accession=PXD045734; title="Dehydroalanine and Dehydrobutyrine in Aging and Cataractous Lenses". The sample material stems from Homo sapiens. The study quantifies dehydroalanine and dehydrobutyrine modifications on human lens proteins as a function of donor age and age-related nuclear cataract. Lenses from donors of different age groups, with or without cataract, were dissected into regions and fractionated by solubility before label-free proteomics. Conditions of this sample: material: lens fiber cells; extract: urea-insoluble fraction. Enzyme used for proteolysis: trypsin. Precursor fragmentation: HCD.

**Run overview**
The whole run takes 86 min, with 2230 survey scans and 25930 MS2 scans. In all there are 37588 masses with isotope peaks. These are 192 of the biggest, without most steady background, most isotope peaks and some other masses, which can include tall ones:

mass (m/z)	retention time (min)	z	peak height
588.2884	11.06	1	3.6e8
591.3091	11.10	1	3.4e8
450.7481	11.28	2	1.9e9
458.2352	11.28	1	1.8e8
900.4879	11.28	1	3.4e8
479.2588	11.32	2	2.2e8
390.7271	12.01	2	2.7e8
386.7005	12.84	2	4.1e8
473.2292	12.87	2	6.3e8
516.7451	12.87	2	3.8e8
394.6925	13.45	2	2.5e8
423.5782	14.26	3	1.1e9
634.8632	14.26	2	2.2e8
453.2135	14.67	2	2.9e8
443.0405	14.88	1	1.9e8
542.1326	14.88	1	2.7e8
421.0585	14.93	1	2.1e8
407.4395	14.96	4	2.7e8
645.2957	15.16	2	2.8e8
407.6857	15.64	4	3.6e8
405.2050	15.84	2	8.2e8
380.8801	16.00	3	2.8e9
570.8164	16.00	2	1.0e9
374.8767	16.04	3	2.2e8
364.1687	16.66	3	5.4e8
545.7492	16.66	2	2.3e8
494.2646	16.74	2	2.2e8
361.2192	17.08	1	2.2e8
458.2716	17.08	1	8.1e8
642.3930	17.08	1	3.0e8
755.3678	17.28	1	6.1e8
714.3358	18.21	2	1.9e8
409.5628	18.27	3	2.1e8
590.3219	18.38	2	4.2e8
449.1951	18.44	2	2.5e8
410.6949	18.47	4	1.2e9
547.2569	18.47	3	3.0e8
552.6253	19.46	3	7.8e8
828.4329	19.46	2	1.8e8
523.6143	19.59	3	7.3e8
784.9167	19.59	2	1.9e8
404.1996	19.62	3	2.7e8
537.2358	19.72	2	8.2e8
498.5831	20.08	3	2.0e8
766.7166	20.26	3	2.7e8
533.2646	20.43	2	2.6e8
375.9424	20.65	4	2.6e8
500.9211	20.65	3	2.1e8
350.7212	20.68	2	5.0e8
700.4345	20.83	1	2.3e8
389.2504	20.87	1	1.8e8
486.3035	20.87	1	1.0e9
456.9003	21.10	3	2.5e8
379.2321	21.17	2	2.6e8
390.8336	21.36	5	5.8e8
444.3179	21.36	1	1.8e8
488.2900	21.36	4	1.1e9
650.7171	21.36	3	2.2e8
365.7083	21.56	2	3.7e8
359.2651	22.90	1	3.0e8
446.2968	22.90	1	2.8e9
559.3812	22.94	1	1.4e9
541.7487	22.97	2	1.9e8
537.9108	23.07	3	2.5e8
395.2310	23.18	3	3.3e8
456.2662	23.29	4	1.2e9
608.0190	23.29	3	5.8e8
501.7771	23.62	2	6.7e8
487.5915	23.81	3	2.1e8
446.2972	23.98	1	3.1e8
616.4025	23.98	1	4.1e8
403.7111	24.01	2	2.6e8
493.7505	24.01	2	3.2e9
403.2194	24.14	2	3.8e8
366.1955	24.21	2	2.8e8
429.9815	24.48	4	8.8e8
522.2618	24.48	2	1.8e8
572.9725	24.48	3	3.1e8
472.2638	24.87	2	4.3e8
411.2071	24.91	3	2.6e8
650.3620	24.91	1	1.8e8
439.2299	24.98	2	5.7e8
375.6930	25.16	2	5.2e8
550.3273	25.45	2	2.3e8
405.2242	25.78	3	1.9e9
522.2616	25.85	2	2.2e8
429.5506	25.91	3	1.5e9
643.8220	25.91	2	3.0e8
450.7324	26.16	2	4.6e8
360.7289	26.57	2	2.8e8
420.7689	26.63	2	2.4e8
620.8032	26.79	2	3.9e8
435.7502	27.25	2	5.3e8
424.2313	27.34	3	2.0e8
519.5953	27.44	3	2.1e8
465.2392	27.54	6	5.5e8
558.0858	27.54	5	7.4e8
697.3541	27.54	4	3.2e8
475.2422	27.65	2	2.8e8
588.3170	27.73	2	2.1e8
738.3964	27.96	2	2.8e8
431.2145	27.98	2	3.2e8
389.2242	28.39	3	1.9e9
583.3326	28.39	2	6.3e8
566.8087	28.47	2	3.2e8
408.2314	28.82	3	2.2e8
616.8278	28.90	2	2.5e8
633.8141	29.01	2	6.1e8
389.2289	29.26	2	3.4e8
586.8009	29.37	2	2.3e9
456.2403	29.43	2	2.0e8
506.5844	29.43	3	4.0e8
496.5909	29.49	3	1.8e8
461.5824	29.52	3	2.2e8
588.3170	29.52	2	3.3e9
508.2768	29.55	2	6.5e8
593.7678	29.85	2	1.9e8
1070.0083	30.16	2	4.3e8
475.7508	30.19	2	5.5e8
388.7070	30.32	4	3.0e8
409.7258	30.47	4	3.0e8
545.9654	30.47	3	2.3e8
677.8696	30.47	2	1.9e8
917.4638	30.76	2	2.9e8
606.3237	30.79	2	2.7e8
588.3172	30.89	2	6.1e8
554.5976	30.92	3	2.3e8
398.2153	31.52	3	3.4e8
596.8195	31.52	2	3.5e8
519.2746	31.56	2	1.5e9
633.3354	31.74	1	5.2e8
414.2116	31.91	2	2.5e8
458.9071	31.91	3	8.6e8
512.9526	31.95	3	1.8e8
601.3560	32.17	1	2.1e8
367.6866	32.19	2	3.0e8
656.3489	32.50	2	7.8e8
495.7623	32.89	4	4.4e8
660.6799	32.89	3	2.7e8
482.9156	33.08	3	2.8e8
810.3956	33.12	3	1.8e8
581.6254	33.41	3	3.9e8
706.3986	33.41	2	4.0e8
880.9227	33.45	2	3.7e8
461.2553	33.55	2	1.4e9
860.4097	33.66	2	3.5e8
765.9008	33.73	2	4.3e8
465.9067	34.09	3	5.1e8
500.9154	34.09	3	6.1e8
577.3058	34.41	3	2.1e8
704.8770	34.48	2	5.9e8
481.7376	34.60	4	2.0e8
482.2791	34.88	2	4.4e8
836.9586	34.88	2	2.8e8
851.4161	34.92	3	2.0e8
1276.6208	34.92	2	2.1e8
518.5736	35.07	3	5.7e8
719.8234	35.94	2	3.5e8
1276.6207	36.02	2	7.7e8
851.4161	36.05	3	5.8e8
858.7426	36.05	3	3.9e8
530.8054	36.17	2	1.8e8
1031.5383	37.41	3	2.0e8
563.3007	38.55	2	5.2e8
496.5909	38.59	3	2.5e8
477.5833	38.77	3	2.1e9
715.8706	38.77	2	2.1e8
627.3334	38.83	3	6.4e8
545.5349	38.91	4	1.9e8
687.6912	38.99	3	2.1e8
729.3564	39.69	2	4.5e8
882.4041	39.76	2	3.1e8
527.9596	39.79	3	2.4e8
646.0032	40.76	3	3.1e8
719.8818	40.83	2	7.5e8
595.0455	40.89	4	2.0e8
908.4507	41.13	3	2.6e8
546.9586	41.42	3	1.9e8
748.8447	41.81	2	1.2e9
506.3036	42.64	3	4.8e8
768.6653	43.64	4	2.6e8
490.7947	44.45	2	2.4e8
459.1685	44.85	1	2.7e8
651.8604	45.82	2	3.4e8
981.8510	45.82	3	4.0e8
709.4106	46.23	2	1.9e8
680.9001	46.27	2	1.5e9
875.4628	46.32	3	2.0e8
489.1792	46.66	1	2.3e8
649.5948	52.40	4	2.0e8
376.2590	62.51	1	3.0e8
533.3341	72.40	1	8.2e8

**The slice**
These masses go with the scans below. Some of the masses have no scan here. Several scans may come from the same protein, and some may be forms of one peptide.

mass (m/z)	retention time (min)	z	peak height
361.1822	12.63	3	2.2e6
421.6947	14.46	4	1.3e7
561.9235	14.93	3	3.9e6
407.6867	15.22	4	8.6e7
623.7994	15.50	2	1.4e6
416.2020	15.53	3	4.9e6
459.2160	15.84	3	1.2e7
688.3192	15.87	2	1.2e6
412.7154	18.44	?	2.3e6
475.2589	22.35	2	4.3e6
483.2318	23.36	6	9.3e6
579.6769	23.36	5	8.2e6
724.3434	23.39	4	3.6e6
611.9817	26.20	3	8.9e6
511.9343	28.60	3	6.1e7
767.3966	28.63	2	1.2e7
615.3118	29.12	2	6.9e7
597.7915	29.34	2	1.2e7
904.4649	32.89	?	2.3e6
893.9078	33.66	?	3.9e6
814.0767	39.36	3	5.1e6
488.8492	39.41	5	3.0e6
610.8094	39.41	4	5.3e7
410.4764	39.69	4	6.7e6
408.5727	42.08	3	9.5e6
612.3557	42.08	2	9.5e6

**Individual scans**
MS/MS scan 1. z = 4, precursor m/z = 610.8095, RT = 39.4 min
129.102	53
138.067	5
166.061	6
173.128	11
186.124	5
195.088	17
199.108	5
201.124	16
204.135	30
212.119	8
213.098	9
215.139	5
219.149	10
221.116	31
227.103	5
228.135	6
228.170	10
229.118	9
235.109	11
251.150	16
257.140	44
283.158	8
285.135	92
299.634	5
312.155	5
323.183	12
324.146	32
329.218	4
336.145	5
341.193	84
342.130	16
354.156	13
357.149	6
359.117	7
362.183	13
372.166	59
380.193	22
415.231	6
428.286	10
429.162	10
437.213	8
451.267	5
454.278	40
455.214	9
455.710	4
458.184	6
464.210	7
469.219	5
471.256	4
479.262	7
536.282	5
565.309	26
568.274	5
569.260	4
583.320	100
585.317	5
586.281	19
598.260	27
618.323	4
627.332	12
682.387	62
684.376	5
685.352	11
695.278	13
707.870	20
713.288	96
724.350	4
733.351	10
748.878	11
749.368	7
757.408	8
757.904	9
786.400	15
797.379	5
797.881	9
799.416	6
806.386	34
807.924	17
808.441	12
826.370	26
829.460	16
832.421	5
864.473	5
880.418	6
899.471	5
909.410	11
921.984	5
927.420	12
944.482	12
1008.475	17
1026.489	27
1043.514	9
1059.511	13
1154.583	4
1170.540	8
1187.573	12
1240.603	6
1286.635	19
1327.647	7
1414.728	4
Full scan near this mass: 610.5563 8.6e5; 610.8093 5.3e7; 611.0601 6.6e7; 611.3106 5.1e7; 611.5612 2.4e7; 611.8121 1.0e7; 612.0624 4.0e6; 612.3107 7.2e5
Peak assignments:
129.102 y1-H2O
173.128 internal TV-CO
186.124 y2-H2O
195.088 internal HG
199.108 internal PE-CO
201.124 internal TV
204.135 y2
215.139 internal LT
227.103 internal PE
228.135 y6^3
228.170 internal VK
229.118 internal DL
235.109 internal FS
251.150 internal IH
257.140 a2
283.158 y5-H2O^2
285.135 b2
299.634 b5^2
323.183 y3-H2O
329.218 internal TVK
341.193 y3
342.130 internal PED
354.156 b3-H2O
357.149 b6^2
359.117 internal QDD
362.183 internal EIH-H2O
372.166 b3
380.193 internal EIH
415.231 y7^2
428.286 internal TVKV
429.162 internal SPED
437.213 internal EIHG
454.278 y4
455.214 b8-H2O^2
464.210 b8^2
469.219 b4
471.256 internal KVQD
479.262 internal VEIH
565.309 y5-H2O
583.320 y5
598.260 b5
618.323 b11-H2O^2
627.332 b11^2
682.387 y6
695.278 b6-H2O
707.870 y12^2
713.288 b6
748.878 b13^2
757.408 y13^2
757.904 y13^2 iso1
797.379 b14-H2O^2
797.881 b14-NH3^2
799.416 y14-NH3^2
806.386 b14^2
807.924 y14^2
826.370 b7
829.460 y7
864.473 y15^2
909.410 b8-H2O
921.984 y16^2
927.420 b8
944.482 y8
1008.475 b9-H2O
1026.489 b9
1059.511 y9
1154.583 b10
1170.540 y10-NH3
1187.573 y10
1286.635 y11
1414.728 y12
Candidates, best first:
#1 HFSPEDLTVKVQDDFVEIHGK, 0.99

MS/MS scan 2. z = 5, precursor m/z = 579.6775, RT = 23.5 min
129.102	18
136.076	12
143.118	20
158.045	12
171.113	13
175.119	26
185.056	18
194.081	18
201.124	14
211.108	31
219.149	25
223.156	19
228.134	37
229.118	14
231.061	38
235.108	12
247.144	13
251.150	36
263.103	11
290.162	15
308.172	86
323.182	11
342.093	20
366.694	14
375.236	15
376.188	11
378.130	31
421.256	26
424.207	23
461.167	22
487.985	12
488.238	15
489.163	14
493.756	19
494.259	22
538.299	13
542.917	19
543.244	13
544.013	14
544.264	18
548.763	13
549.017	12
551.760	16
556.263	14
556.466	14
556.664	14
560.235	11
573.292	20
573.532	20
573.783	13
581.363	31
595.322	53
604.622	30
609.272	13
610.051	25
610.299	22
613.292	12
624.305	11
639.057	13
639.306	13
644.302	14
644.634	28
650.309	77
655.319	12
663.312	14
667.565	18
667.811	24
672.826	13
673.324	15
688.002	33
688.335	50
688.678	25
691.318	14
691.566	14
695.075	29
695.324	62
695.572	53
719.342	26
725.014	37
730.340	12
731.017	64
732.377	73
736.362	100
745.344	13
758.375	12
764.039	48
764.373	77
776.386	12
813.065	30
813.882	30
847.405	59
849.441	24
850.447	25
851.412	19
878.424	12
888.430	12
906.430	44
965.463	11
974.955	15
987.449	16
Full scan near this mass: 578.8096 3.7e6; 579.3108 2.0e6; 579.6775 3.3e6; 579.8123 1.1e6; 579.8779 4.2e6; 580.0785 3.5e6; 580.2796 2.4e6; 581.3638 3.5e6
Peak assignments:
136.076 immonium Y
175.119 y1
211.108 b2-NH3
228.134 b2
323.182 internal HGK
366.694 y6^2
375.236 y3
376.188 internal FVE
378.130 internal DDF
424.207 y7^2
538.299 y4
542.917 y13^3
595.322 y5
604.622 y15^3
650.309 y16^3
688.002 y17^3
688.335 y17^3 iso1
731.017 y18^3
732.377 y6
745.344 y12^2
764.039 y19^3
764.373 y19^3 iso1
813.065 y20^3
847.405 y7
851.412 y21^3
906.430 y15^2
965.463 precursor^3
974.955 y16^2
Candidates, best first:
#1 VQDDFVEIHGKHNERQDDHGYISR, 0.99
Further peaks fit a co-eluting peptide: AVHLPSGGQYK, 2+, precursor 578.81. Ions: b2 171.113, b3 308.172, b4 421.256, y6 639.306, y7 736.362

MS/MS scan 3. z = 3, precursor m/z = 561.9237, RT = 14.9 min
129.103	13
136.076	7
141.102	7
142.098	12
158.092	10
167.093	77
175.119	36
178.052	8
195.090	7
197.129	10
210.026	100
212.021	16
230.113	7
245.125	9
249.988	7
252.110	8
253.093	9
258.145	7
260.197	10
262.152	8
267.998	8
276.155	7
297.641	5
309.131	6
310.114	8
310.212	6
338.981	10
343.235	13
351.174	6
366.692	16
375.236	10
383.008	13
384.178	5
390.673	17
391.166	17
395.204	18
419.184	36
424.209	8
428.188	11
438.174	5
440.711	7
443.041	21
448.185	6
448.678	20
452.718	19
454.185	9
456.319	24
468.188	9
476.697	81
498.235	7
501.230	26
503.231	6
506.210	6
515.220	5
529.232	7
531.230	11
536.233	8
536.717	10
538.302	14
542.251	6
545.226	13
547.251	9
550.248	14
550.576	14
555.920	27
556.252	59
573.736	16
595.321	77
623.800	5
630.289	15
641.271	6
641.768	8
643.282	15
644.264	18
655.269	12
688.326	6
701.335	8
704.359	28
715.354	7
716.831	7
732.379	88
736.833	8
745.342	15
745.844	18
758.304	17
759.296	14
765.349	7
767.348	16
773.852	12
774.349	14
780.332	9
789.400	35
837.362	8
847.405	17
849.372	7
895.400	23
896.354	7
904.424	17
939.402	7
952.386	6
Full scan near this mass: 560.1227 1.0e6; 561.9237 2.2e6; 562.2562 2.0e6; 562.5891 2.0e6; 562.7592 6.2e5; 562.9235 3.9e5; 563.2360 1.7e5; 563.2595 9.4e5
Peak assignments:
136.076 immonium Y
158.092 y1-NH3
167.093 a1
175.119 y1
195.090 b1
245.125 y2-NH3
253.093 internal DH
262.152 y2
297.641 b4^2
309.131 b2
310.114 internal DHG
366.692 y6^2
375.236 y3
419.184 b6^2
424.209 y7^2
438.174 b3
468.188 b7-NH3^2
476.697 b7^2
515.220 internal RQDD
536.717 b8-NH3^2
538.302 y4
545.226 b8^2
555.920 precursor-H2O^3
556.252 precursor-NH3^3
573.736 b9^2
595.321 y5
623.800 y10^2
655.269 b10^2
688.326 y11^2
715.354 y6-NH3
732.379 y6
736.833 y12-NH3^2
745.342 y12^2
745.844 y12^2 iso1
837.362 b6
847.405 y7
952.386 b7
Candidates, best first:
#1 (+57.02)-HNERQDDHGYISR, 0.45
#2 H(+57.02)NERQDDHGYISR, 0.40
Same sequence; the site is what is uncertain.

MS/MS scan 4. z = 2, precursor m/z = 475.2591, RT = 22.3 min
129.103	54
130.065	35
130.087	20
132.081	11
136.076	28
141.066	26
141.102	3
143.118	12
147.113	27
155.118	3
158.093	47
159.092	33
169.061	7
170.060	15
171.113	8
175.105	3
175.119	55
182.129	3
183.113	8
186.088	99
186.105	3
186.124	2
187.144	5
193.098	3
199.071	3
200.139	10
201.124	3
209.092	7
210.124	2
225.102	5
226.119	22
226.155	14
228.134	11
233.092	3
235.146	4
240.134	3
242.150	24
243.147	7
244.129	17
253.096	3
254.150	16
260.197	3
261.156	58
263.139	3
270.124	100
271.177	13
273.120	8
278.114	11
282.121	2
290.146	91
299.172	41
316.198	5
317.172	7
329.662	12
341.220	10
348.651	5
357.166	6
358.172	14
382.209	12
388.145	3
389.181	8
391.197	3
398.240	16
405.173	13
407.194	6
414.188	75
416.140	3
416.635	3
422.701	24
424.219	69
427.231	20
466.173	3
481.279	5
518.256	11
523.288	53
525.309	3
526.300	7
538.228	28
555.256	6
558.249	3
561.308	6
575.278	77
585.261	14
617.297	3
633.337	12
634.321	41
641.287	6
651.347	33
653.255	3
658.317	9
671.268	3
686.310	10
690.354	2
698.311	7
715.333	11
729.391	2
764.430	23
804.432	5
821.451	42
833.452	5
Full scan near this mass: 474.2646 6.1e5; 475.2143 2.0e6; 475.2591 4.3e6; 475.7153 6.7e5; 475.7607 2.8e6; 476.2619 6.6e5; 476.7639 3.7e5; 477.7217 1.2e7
Peak assignments:
129.103 y1-H2O
130.087 y1-NH3
136.076 immonium Y
147.113 y1
158.093 a2
186.088 b2
243.147 y2-H2O
244.129 y2-NH3
261.156 y2
271.177 a3
299.172 b3
341.220 internal LQV
391.197 internal QVY
398.240 internal GLQV
407.194 y3-NH3
424.219 y3
427.231 b4
523.288 y4
526.300 b5
634.321 y5-NH3
651.347 y5
764.430 y6
804.432 y7-NH3
821.451 y7
Candidates, best first:
#1 (+57.02)-AGLQVYNK, 0.90

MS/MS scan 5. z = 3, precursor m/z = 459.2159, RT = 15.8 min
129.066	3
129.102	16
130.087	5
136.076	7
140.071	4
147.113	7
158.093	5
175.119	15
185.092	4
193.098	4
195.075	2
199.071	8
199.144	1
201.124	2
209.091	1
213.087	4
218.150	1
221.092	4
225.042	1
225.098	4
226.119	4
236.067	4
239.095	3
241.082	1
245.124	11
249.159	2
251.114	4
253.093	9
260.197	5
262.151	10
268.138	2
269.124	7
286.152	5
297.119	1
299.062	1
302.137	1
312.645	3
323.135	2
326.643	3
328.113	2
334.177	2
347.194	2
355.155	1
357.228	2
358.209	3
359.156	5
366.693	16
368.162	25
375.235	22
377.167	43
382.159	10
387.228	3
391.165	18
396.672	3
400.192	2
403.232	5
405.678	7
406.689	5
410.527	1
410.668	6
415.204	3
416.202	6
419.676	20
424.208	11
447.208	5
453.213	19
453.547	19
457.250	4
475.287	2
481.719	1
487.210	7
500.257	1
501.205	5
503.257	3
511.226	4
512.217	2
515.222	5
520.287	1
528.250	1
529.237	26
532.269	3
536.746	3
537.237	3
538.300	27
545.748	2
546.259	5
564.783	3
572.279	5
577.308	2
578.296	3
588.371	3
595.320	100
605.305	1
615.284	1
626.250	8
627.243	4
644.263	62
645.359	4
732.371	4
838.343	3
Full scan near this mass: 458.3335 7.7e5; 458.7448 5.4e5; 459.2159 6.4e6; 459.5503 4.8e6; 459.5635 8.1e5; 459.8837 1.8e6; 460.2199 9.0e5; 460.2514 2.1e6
Compared with scan 2, the neutral mass is about 1518.73 Da lighter. Recurring here: that scan's y1, y3, y4, y5, y6^2 and y7^2.
Peak assignments:
136.076 immonium Y
158.093 y1-NH3
175.119 y1
193.098 internal GY-CO
201.124 internal IS
221.092 internal GY
225.098 internal DH-CO
245.124 y2-NH3
253.093 internal DH
262.151 y2
268.138 b2-H2O
269.124 b2-NH3
286.152 b2
334.177 internal GYI
357.228 y3-H2O
358.209 y3-NH3
366.693 y6^2
375.235 y3
382.159 b6-H2O^2
391.165 b6^2
400.192 internal RQD
410.668 b7-H2O^2
415.204 y7-H2O^2
416.202 y10^3
419.676 b7^2
424.208 y7^2
453.213 precursor-H2O^3
453.547 precursor-H2O^3 iso1
481.719 y8^2
501.205 b8^2
511.226 b4-H2O
515.222 internal RQDD
520.287 y4-H2O
529.237 b4
536.746 y9-H2O^2
537.237 y9-NH3^2
538.300 y4
545.748 y9^2
577.308 y5-H2O
578.296 y5-NH3
595.320 y5
615.284 y10-NH3^2
626.250 b5-H2O
627.243 b5-NH3
644.263 b5
838.343 b7
Candidates, best first:
#1 ERQDDHGYISR, 0.99

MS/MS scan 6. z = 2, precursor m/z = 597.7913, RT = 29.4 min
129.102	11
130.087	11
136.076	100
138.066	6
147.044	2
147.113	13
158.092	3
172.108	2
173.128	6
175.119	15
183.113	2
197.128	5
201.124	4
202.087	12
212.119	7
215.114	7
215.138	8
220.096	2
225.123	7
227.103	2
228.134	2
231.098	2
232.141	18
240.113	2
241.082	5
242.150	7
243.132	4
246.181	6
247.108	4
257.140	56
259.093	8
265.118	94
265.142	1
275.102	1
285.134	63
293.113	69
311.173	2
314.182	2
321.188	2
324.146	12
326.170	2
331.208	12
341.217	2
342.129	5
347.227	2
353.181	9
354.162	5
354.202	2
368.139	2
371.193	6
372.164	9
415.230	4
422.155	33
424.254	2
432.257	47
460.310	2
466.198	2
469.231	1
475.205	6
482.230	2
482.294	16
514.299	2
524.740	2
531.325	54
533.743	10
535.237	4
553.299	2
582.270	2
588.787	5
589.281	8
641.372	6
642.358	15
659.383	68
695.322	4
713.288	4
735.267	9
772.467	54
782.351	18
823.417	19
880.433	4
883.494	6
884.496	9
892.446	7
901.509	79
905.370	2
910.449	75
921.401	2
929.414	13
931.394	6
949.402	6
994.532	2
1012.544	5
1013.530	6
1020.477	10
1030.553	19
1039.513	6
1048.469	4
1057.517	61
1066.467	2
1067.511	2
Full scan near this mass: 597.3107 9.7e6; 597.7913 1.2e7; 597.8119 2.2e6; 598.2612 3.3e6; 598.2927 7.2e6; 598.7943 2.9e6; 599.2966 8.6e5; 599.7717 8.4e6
Peak assignments:
129.102 y1-H2O
130.087 y1-NH3
147.113 y1
246.181 y2
257.140 a2
285.134 b2
347.227 y3
368.139 b6^2
372.164 b3
460.310 y4
466.198 b8-H2O^2
475.205 b8^2
524.740 b9^2
588.787 precursor-H2O^2
589.281 precursor-NH3^2
735.267 b6
823.417 y7
892.446 y8-H2O
910.449 y8
921.401 a8
931.394 b8-H2O
949.402 b8
1020.477 a9
1039.513 y9-H2O
1048.469 b9
1057.517 y9
Candidates, best first:
#1 HFSPEDLTVK plus a sodium ion in place of a proton (+21.982 Da), site not determined, 0.90

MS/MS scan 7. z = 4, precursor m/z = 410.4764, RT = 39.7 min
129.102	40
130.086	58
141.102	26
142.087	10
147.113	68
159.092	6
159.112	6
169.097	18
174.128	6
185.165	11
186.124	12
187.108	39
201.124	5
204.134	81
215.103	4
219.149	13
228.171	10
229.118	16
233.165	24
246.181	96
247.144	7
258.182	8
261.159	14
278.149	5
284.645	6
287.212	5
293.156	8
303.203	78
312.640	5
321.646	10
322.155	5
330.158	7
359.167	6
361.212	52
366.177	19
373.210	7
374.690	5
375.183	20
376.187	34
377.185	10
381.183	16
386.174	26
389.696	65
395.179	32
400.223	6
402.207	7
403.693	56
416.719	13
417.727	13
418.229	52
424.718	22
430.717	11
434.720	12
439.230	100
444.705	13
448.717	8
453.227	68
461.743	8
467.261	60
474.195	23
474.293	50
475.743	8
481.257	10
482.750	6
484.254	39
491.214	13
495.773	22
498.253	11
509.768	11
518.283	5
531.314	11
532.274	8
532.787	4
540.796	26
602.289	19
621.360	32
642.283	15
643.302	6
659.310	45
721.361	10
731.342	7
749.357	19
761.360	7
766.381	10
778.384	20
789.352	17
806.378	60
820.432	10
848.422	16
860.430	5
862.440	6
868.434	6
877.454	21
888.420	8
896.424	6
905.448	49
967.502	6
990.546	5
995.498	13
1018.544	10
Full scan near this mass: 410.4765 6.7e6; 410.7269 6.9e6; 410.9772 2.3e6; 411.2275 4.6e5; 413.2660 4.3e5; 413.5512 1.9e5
Peak assignments:
129.102 y1-H2O
130.086 y1-NH3
147.113 y1
228.171 y2-H2O
246.181 y2
321.646 b5-NH3^2
330.158 b5^2
359.167 b3
361.212 y3
376.187 internal FLD
395.179 b6-NH3^2
403.693 b6^2
453.227 b7^2
474.195 b4
474.293 y4
509.768 b8^2
621.360 y5
642.283 b5-NH3
659.310 b5
778.384 a6
789.352 b6-NH3
806.378 b6
877.454 a7
888.420 b7-NH3
905.448 b7
Candidates, best first:
#1 SDRDK(+57.02)FVIFLDVK, 0.50
#2 (+57.02)-SDRDKFVIFLDVK, 0.20
Same sequence; the site is what is uncertain.

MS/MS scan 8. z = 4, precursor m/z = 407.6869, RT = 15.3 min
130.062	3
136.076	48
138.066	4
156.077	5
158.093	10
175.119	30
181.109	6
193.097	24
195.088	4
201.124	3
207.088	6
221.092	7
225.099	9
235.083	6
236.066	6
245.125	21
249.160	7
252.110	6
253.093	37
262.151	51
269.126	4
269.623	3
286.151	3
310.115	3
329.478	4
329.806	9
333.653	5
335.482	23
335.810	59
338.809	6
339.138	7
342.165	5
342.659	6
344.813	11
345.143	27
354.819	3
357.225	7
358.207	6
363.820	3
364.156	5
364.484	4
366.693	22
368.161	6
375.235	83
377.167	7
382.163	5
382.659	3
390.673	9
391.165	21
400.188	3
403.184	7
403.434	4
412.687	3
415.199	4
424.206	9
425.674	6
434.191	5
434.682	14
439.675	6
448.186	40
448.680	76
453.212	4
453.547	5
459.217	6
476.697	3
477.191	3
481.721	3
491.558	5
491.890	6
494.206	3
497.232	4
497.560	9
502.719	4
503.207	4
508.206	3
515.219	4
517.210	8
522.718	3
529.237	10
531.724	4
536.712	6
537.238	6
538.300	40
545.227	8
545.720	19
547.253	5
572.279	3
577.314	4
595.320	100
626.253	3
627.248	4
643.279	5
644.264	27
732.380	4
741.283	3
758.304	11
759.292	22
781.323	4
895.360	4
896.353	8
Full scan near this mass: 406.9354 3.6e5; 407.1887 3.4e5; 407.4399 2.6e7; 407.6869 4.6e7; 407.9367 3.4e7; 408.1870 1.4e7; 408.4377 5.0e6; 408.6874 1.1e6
Compared with scan 5, this peptide measures about 252.09 Da heavier. The peaks in common include that scan's y1, y2, y3, y4, y5, y6^2, y7^2 and y8^2. Shifted by that mass, divided by the ion's charge: that scan's b4 to 781.323 (b6 here), b5 to 896.353 (b7 here), b6^2 to 517.210 (b8^2 here), b7^2 to 545.720 (b9^2 here), b8^2 to 627.248 (b10^2 here).
Peak assignments:
136.076 immonium Y
158.093 y1-NH3
175.119 y1
193.097 internal GY-CO
195.088 internal HG
201.124 internal IS
221.092 internal GY
225.099 a2
235.083 b2-H2O
236.066 b2-NH3
245.125 y2-NH3
253.093 b2
262.151 y2
269.623 b4^2
286.151 internal ER
310.115 internal DHG
333.653 b5^2
345.143 b8^3
357.225 y3-H2O
358.207 y3-NH3
366.693 y6^2
375.235 y3
382.163 b6-H2O^2
391.165 b6^2
403.184 precursor-H2O^4
403.434 precursor-NH3^4
415.199 y7-H2O^2
424.206 y7^2
439.675 b7-H2O^2
448.680 b7^2
459.217 y11^3
481.721 y8^2
497.560 y12^3
508.206 b8-H2O^2
515.219 internal RQDD
517.210 b8^2
529.237 internal N(+0.98)ERQ
536.712 b9-H2O^2
537.238 y9-NH3^2
538.300 y4
545.720 b9^2
577.314 y5-H2O
595.320 y5
627.248 b10^2
732.380 y6
781.323 b6
896.353 b7
Candidates, best first:
#1 HN(+0.98)ERQDDHGYISR, 0.85
#2 HNERQ(+0.98)DDHGYISR, 0.15
Same sequence; the site is what is uncertain.

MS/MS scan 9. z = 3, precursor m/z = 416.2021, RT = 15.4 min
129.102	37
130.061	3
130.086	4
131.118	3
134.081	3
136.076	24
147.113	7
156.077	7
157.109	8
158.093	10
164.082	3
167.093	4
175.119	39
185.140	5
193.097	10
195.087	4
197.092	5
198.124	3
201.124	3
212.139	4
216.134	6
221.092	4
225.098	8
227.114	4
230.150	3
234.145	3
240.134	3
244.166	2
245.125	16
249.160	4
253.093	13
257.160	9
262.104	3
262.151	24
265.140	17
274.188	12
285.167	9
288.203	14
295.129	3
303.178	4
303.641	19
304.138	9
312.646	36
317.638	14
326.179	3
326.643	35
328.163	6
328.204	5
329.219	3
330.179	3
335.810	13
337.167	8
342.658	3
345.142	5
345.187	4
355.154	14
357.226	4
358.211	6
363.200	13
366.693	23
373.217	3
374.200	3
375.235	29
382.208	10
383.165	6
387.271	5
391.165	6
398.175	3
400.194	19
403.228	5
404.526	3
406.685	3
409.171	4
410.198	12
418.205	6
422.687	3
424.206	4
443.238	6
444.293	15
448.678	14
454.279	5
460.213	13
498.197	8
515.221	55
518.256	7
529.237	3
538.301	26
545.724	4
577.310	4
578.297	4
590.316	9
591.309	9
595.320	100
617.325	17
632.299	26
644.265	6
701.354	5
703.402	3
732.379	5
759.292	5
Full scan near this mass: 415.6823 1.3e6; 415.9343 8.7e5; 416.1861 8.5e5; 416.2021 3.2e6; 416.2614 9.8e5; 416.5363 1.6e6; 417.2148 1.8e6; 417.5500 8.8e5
Compared with scan 5, the neutral mass is about 129.04 Da lighter. Recurring here: scan 5's y1, y2, y3, y4, y5, y6^2 and y7^2. Moved by the same mass, divided by the ion's charge: that scan's b4 to 400.194 (b3 here), b5 to 515.221 (b4 here), b6^2 to 326.643 (b5^2 here), b7^2 to 355.154 (b6^2 here).
Peak assignments:
134.081 b2-H2O^2
136.076 immonium Y
157.109 y1-H2O
158.093 y1-NH3
167.093 internal HG-CO
175.119 y1
193.097 internal GY-CO
195.087 internal HG
201.124 internal IS
221.092 internal GY
225.098 internal DH-CO
245.125 y2-NH3
253.093 internal DH
262.151 y2
285.167 b2
317.638 b5-H2O^2
326.643 b5^2
355.154 b6^2
357.226 y3-H2O
358.211 y3-NH3
366.693 y6^2
375.235 y3
383.165 b3-NH3
400.194 b3
410.198 precursor-H2O^3
424.206 y7^2
498.197 b4-NH3
515.221 b4
538.301 y4
577.310 y5-H2O
578.297 y5-NH3
595.320 y5
732.379 y6
Candidates, best first:
#1 RQDDHGYISR, 0.99

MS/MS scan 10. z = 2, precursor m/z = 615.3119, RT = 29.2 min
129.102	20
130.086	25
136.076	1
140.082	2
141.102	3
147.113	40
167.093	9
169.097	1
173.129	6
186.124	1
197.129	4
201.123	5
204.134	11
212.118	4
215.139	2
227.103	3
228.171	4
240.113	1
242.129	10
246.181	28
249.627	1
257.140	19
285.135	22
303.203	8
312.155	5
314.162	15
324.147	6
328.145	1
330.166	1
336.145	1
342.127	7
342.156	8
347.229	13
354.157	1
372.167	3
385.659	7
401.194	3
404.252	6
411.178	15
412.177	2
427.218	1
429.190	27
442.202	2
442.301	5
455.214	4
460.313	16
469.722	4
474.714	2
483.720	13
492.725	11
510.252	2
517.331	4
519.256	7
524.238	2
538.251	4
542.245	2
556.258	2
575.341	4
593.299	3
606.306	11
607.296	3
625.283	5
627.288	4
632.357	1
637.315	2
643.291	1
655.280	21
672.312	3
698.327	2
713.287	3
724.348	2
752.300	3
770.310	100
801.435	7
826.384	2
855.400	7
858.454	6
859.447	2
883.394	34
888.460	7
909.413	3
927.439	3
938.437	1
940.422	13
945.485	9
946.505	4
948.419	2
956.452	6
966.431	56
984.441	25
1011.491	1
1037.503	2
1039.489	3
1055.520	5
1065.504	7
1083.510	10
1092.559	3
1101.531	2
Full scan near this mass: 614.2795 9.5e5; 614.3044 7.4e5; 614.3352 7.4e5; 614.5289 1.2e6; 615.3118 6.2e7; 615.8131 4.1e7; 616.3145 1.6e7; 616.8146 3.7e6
Peak assignments:
129.102 y1-H2O
130.086 y1-NH3
147.113 y1
167.093 a1
173.129 internal TV-CO
197.129 internal LT-H2O
201.123 internal TV
215.139 internal LT
227.103 internal PE
228.171 y2-H2O
246.181 y2
312.155 internal DLT-H2O
314.162 a2
324.147 b2-H2O
328.145 b5^2
330.166 internal DLT
342.127 internal PED
342.156 b2
347.229 y3
385.659 b6^2
401.194 a3
411.178 b3-H2O
429.190 b3
442.202 b7^2
442.301 y4-H2O
455.214 internal PEDL
460.313 y4
483.720 b8-H2O^2
492.725 b8^2
556.258 internal PEDLT
575.341 y5
606.306 precursor-H2O^2
627.288 a5
655.280 b5
752.300 b6-H2O
770.310 b6
801.435 y7
855.400 a7
883.394 b7
888.460 y8
956.452 a8
966.431 b8-H2O
984.441 b8
1055.520 a9
1065.504 b9-H2O
1083.510 b9
Candidates, best first:
#1 (+57.02)-HFSPEDLTVK, 0.30
#2 HFSPE(+57.02)DLTVK, 0.20
#3 H(+57.02)FSPEDLTVK, 0.20
Same sequence; the site is what is uncertain.

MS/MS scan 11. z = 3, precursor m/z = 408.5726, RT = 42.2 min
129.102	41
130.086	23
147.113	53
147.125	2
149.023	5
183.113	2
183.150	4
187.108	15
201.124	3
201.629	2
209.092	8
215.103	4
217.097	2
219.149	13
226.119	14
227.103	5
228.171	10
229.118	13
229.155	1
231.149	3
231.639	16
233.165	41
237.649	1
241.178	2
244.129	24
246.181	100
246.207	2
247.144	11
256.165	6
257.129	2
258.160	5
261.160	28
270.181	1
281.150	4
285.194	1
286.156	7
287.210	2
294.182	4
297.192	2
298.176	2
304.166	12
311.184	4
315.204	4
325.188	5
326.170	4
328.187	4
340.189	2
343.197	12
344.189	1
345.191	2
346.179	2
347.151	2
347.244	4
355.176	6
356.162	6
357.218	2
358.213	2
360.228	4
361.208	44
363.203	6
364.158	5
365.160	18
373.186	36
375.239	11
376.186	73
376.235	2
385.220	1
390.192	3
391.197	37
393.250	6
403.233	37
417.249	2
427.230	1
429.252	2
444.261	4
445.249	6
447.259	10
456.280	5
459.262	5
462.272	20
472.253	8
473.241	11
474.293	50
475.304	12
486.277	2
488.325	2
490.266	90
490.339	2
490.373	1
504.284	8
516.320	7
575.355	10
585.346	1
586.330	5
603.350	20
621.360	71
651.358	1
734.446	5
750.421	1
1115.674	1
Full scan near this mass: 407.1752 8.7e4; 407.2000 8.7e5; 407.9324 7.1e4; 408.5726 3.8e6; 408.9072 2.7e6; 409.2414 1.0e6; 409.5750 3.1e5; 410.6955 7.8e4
Peak assignments:
129.102 y1-H2O
130.086 y1-NH3
147.113 y1
187.108 internal DV-CO
201.124 internal LD-CO
215.103 internal DV
219.149 internal FV-CO
226.119 b2-H2O
227.103 b2-NH3
228.171 y2-H2O
229.118 internal LD
229.155 y2-NH3
233.165 internal IF-CO
237.649 y4^2
244.129 b2
246.181 y2
247.144 internal FV
261.160 internal IF
311.184 y5^2
328.187 internal LDV
343.197 y3-H2O
360.228 internal FVI
361.208 y3
363.203 a3
373.186 b3-H2O
375.239 internal KFV
376.186 internal FLD
391.197 b3
456.280 y4-H2O
462.272 a4
472.253 b4-H2O
473.241 b4-NH3
474.293 y4
488.325 internal KFVI
490.266 b4
575.355 a5
585.346 b5-H2O
603.350 b5
621.360 y5
734.446 y6
750.421 b6
Candidates, best first:
#1 DKFVIFLDVK, 0.99

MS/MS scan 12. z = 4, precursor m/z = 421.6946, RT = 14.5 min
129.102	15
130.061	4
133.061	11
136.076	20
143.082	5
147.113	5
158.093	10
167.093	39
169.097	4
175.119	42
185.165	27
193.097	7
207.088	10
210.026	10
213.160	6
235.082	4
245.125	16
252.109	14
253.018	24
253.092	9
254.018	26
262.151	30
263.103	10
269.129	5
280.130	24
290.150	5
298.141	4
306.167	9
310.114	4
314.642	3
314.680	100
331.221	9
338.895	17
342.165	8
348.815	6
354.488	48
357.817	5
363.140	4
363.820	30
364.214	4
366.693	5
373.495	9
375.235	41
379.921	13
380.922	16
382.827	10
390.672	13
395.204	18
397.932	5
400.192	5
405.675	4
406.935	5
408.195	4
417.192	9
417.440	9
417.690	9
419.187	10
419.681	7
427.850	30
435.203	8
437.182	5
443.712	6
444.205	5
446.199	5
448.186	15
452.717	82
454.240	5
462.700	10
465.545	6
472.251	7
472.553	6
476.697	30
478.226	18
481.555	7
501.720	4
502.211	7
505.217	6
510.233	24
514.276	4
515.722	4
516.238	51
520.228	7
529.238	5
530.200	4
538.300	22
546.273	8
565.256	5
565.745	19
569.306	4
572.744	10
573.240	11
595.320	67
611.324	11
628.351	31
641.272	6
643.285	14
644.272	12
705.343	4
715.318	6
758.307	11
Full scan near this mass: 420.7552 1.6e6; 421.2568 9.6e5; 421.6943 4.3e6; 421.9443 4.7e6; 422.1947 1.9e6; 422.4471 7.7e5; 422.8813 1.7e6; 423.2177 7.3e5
Against scan 8, this peptide measures about 56.03 Da heavier. Shared peaks include that scan's y1, y2, y3, y4 and y5. Moved by the same mass, divided by the ion's charge: that scan's b8^3 to 363.820, y12^3 to 516.238.
Peak assignments:
136.076 immonium Y
158.093 y1-NH3
175.119 y1
235.082 b2-NH3
245.125 y2-NH3
252.109 b2
262.151 y2
269.129 b4^2
310.114 internal DH(+57.02)
363.140 b3-H2O
363.820 b8^3
375.235 y3
382.827 b9^3
390.672 b6^2
395.204 y6^2
400.192 internal NER
417.192 precursor-H2O^4
417.440 precursor-NH3^4
417.690 precursor-NH3^4 iso1
437.182 b10^3
443.712 y7-H2O^2
444.205 y7-NH3^2
448.186 b7^2
452.717 y7^2
478.226 y11^3
501.720 y8-NH3^2
510.233 y8^2
516.238 y12^3
520.228 b4-NH3
529.238 internal ERQD
530.200 internal DH(+57.02)GY
538.300 y4
565.256 y9-H2O^2
565.745 y9-NH3^2
595.320 y5
Candidates, best first:
#1 HNERQDDH(+57.02)GYISR, 0.65
#2 HNERQDD(+57.02)HGYISR, 0.05
Same sequence; the site is what is uncertain.

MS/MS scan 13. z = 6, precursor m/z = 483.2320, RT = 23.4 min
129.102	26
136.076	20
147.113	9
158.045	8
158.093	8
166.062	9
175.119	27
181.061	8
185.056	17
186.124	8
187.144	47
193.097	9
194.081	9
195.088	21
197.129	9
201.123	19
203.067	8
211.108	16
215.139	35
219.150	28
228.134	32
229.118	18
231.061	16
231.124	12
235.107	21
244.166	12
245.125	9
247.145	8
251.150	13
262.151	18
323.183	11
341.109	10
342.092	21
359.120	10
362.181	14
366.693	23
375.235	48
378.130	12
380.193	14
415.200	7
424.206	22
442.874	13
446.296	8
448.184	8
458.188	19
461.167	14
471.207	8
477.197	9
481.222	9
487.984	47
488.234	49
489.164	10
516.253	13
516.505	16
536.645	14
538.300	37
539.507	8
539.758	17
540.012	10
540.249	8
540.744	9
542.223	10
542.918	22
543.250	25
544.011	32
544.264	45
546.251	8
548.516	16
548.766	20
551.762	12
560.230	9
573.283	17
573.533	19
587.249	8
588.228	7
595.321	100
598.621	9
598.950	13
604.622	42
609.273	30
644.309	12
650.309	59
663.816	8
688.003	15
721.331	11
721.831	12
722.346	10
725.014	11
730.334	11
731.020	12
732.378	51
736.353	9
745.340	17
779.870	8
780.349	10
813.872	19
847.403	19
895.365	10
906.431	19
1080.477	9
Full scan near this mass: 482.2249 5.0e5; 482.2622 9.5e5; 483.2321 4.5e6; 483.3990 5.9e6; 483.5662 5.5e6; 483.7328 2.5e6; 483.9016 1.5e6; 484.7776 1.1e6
Same neutral mass as scan 2, in a different charge state and at about the same time. Recurring here: scan 2's y7^2, y12^2, y13^3, y15^2, y15^3, y16^3, y17^3 and y18^3.
Peak assignments:
136.076 immonium Y
158.093 y1-NH3
175.119 y1
211.108 b2-NH3
228.134 b2
245.125 y2-NH3
262.151 y2
323.183 internal HGK
359.120 internal QDD
362.181 internal EIH-H2O
366.693 y6^2
375.235 y3
378.130 internal DDF
380.193 internal EIH
415.200 y7-H2O^2
424.206 y7^2
458.188 b4
477.197 internal DDFV
538.300 y4
542.918 y13^3
543.250 y13^3 iso1
587.249 b5-H2O
588.228 b5-NH3
595.321 y5
604.622 y15^3
650.309 y16^3
688.003 y17^3
731.020 y18^3
732.378 y6
745.340 y12^2
813.872 y13^2
847.403 y7
906.431 y15^2
Candidates, best first:
#1 VQDDFVEIHGKHNERQDDHGYISR, 0.99

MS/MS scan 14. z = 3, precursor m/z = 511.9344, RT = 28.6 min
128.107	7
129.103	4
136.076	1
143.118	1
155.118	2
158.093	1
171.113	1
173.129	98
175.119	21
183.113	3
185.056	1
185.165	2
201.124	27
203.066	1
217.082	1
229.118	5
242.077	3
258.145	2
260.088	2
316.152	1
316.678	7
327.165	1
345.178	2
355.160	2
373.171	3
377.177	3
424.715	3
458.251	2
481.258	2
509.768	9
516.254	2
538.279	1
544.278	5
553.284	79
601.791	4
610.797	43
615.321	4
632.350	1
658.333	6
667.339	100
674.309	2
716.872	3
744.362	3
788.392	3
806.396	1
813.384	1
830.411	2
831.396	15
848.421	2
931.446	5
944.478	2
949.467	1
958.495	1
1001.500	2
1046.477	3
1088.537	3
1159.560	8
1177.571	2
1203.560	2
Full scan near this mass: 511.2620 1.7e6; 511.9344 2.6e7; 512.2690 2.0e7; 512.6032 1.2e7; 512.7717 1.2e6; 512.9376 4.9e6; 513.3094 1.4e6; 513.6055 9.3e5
Peak assignments:
143.118 internal GI-CO
158.093 y1-NH3
171.113 internal GI
173.129 a2
175.119 y1
183.113 b2-H2O
185.056 internal DS-H2O
201.124 b2
203.066 internal DS
217.082 internal SE
229.118 internal LD
242.077 internal DSG-H2O
258.145 internal SGI
260.088 internal DSG
316.152 internal LDS
316.678 y5^2
345.178 internal SGIS
373.171 internal LDSG
377.177 y3
424.715 y7^2
481.258 y8^2
509.768 y9^2
516.254 y4-NH3
544.278 y10-H2O^2
553.284 y10^2
601.791 y11-H2O^2
610.797 y11^2
615.321 y5-NH3
632.350 y5
658.333 y12-H2O^2
667.339 y12^2
716.872 y13^2
744.362 y6-NH3
830.411 y7-H2O
831.396 y7-NH3
848.421 y7
944.478 y8-NH3
1088.537 y10-NH3
1203.560 y11-NH3
Candidates, best first:
#1 TVLDSGISEVRSDR, 0.99

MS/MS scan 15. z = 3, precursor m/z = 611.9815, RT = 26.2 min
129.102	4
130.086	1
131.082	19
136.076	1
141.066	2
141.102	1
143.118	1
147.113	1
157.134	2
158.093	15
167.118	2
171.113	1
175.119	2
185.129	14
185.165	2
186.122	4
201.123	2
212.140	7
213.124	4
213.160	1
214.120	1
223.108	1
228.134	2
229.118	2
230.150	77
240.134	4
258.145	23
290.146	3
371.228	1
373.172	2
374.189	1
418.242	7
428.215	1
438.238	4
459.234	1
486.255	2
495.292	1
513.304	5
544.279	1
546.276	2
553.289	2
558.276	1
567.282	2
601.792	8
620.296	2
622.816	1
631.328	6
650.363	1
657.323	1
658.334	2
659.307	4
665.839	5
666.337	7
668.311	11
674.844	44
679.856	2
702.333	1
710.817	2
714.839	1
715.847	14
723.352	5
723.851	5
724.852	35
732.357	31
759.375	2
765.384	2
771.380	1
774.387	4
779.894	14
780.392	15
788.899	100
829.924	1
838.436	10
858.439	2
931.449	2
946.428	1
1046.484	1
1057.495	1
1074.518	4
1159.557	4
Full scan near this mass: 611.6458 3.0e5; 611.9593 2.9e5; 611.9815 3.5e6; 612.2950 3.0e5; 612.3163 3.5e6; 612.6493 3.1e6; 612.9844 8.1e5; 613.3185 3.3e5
Peak assignments:
129.102 y1-H2O
130.086 y1-NH3
131.082 a1
143.118 internal GI-CO
147.113 y1
171.113 internal GI
185.165 internal VL-CO
201.123 internal IS
213.160 internal VL
229.118 internal LD
230.150 a2
240.134 b2-H2O
258.145 b2
371.228 b3
373.172 internal LDSG
418.242 y3
438.238 y7^2
486.255 b4
546.276 y9^2
620.296 y5
622.816 y11-NH3^2
631.328 y11^2
665.839 y12-H2O^2
666.337 y12-NH3^2
674.844 y12^2
723.352 y13-H2O^2
723.851 y13-NH3^2
732.357 y13^2
759.375 y6-NH3
779.894 y14-H2O^2
780.392 y14-NH3^2
788.899 y14^2
829.924 y15-NH3^2
838.436 y15^2
858.439 y7-NH3
1074.518 y9-NH3
Candidates, best first:
#1 (+57.02)-TVLDSGISEVRSDRDK, 0.85

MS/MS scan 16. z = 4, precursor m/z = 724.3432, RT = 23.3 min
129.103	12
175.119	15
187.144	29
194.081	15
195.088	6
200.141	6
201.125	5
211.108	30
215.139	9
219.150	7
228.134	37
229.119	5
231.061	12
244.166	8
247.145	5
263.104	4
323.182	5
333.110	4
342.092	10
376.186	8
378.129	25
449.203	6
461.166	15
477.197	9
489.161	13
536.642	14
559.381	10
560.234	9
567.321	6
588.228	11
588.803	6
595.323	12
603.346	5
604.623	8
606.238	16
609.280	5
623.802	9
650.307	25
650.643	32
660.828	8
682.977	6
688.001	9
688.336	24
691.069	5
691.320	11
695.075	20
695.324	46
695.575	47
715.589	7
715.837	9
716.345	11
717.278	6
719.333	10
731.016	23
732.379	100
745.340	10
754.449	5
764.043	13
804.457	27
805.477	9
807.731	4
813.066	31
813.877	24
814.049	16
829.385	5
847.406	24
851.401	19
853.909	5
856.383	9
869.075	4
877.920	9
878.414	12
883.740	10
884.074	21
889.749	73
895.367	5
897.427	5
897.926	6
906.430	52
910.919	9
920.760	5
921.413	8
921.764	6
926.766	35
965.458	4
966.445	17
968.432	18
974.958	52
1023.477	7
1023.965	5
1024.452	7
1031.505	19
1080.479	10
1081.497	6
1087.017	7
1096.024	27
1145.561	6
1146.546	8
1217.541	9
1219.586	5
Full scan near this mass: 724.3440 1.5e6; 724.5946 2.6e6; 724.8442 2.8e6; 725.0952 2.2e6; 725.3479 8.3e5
Same neutral mass as scan 13, at another charge and at about the same time. Recurring here: scan 13's y7, y12^2, y13^2, y15^2, y15^3, y16^3, y17^3 and y18^3.
Peak assignments:
175.119 y1
195.088 internal HG
200.141 a2
201.125 internal IS
211.108 b2-NH3
219.150 internal FV-CO
228.134 b2
229.119 internal VE
231.061 internal DD
247.145 internal FV
263.104 internal DF
323.182 internal HGK
376.186 internal FVE
378.129 internal DDF
477.197 internal DDFV
588.228 b5-NH3
595.323 y5
604.623 y15^3
623.802 y10^2
650.307 y16^3
650.643 y16^3 iso1
688.001 y17^3
731.016 y18^3
732.379 y6
745.340 y12^2
764.043 y19^3
813.066 y20^3
813.877 y13^2
847.406 y7
851.401 y21^3
877.920 y14^2
878.414 b22^3
889.749 y22^3
897.427 y15-H2O^2
897.926 y15-NH3^2
906.430 y15^2
965.458 precursor^3
966.445 y16-NH3^2
974.958 y16^2
1031.505 y17^2
1087.017 y18-H2O^2
1096.024 y18^2
1145.561 y19^2
Candidates, best first:
#1 VQDDFVEIHGKHNERQDDHGYISR, 0.99

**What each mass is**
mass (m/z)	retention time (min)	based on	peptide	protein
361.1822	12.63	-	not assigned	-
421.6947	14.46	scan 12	HNERQDDH(+57.02)GYISR (uncertain)	CRYAA, if the peptide is right
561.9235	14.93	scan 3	(+57.02)-HNERQDDHGYISR (site uncertain)	CRYAA
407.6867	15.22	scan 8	HN(+0.98)ERQDDHGYISR (site uncertain)	CRYAA
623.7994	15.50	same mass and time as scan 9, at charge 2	RQDDHGYISR	CRYAA
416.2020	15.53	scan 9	RQDDHGYISR	CRYAA
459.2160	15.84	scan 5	ERQDDHGYISR	CRYAA
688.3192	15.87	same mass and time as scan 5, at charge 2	ERQDDHGYISR	CRYAA
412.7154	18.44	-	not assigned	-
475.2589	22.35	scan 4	(+57.02)-AGLQVYNK	CD59
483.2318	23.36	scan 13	VQDDFVEIHGKHNERQDDHGYISR	CRYAA
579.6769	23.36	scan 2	VQDDFVEIHGKHNERQDDHGYISR	CRYAA
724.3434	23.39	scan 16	VQDDFVEIHGKHNERQDDHGYISR	CRYAA
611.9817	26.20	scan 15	(+57.02)-TVLDSGISEVRSDRDK	CRYAA
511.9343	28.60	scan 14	TVLDSGISEVRSDR	CRYAA
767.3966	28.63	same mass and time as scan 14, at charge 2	TVLDSGISEVRSDR	CRYAA
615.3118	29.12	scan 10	(+57.02)-HFSPEDLTVK (only a guess)	CRYAA, if the peptide is right
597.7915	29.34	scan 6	HFSPEDLTVK + a sodium ion in place of a proton (+21.982 Da) (site open)	CRYAA
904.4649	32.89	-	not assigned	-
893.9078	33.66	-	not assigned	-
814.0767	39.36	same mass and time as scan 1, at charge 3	HFSPEDLTVKVQDDFVEIHGK	CRYAA
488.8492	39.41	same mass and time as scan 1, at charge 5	HFSPEDLTVKVQDDFVEIHGK	CRYAA
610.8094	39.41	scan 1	HFSPEDLTVKVQDDFVEIHGK	CRYAA
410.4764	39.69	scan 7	SDRDK(+57.02)FVIFLDVK (only a guess)	CRYAA, if the peptide is right
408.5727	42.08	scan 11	DKFVIFLDVK	CRYAA
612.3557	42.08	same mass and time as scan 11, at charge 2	DKFVIFLDVK	CRYAA

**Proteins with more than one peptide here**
- Scans 1, 2, 3, 5, 6, 8, 9, 11, 13, 14, 15 and 16: 9 peptides of Alpha-crystallin A chain (CRYAA, P02489). These scans cover residues 55-112 of its 173 residues. Scans 7, 10 and 12 may belong here too.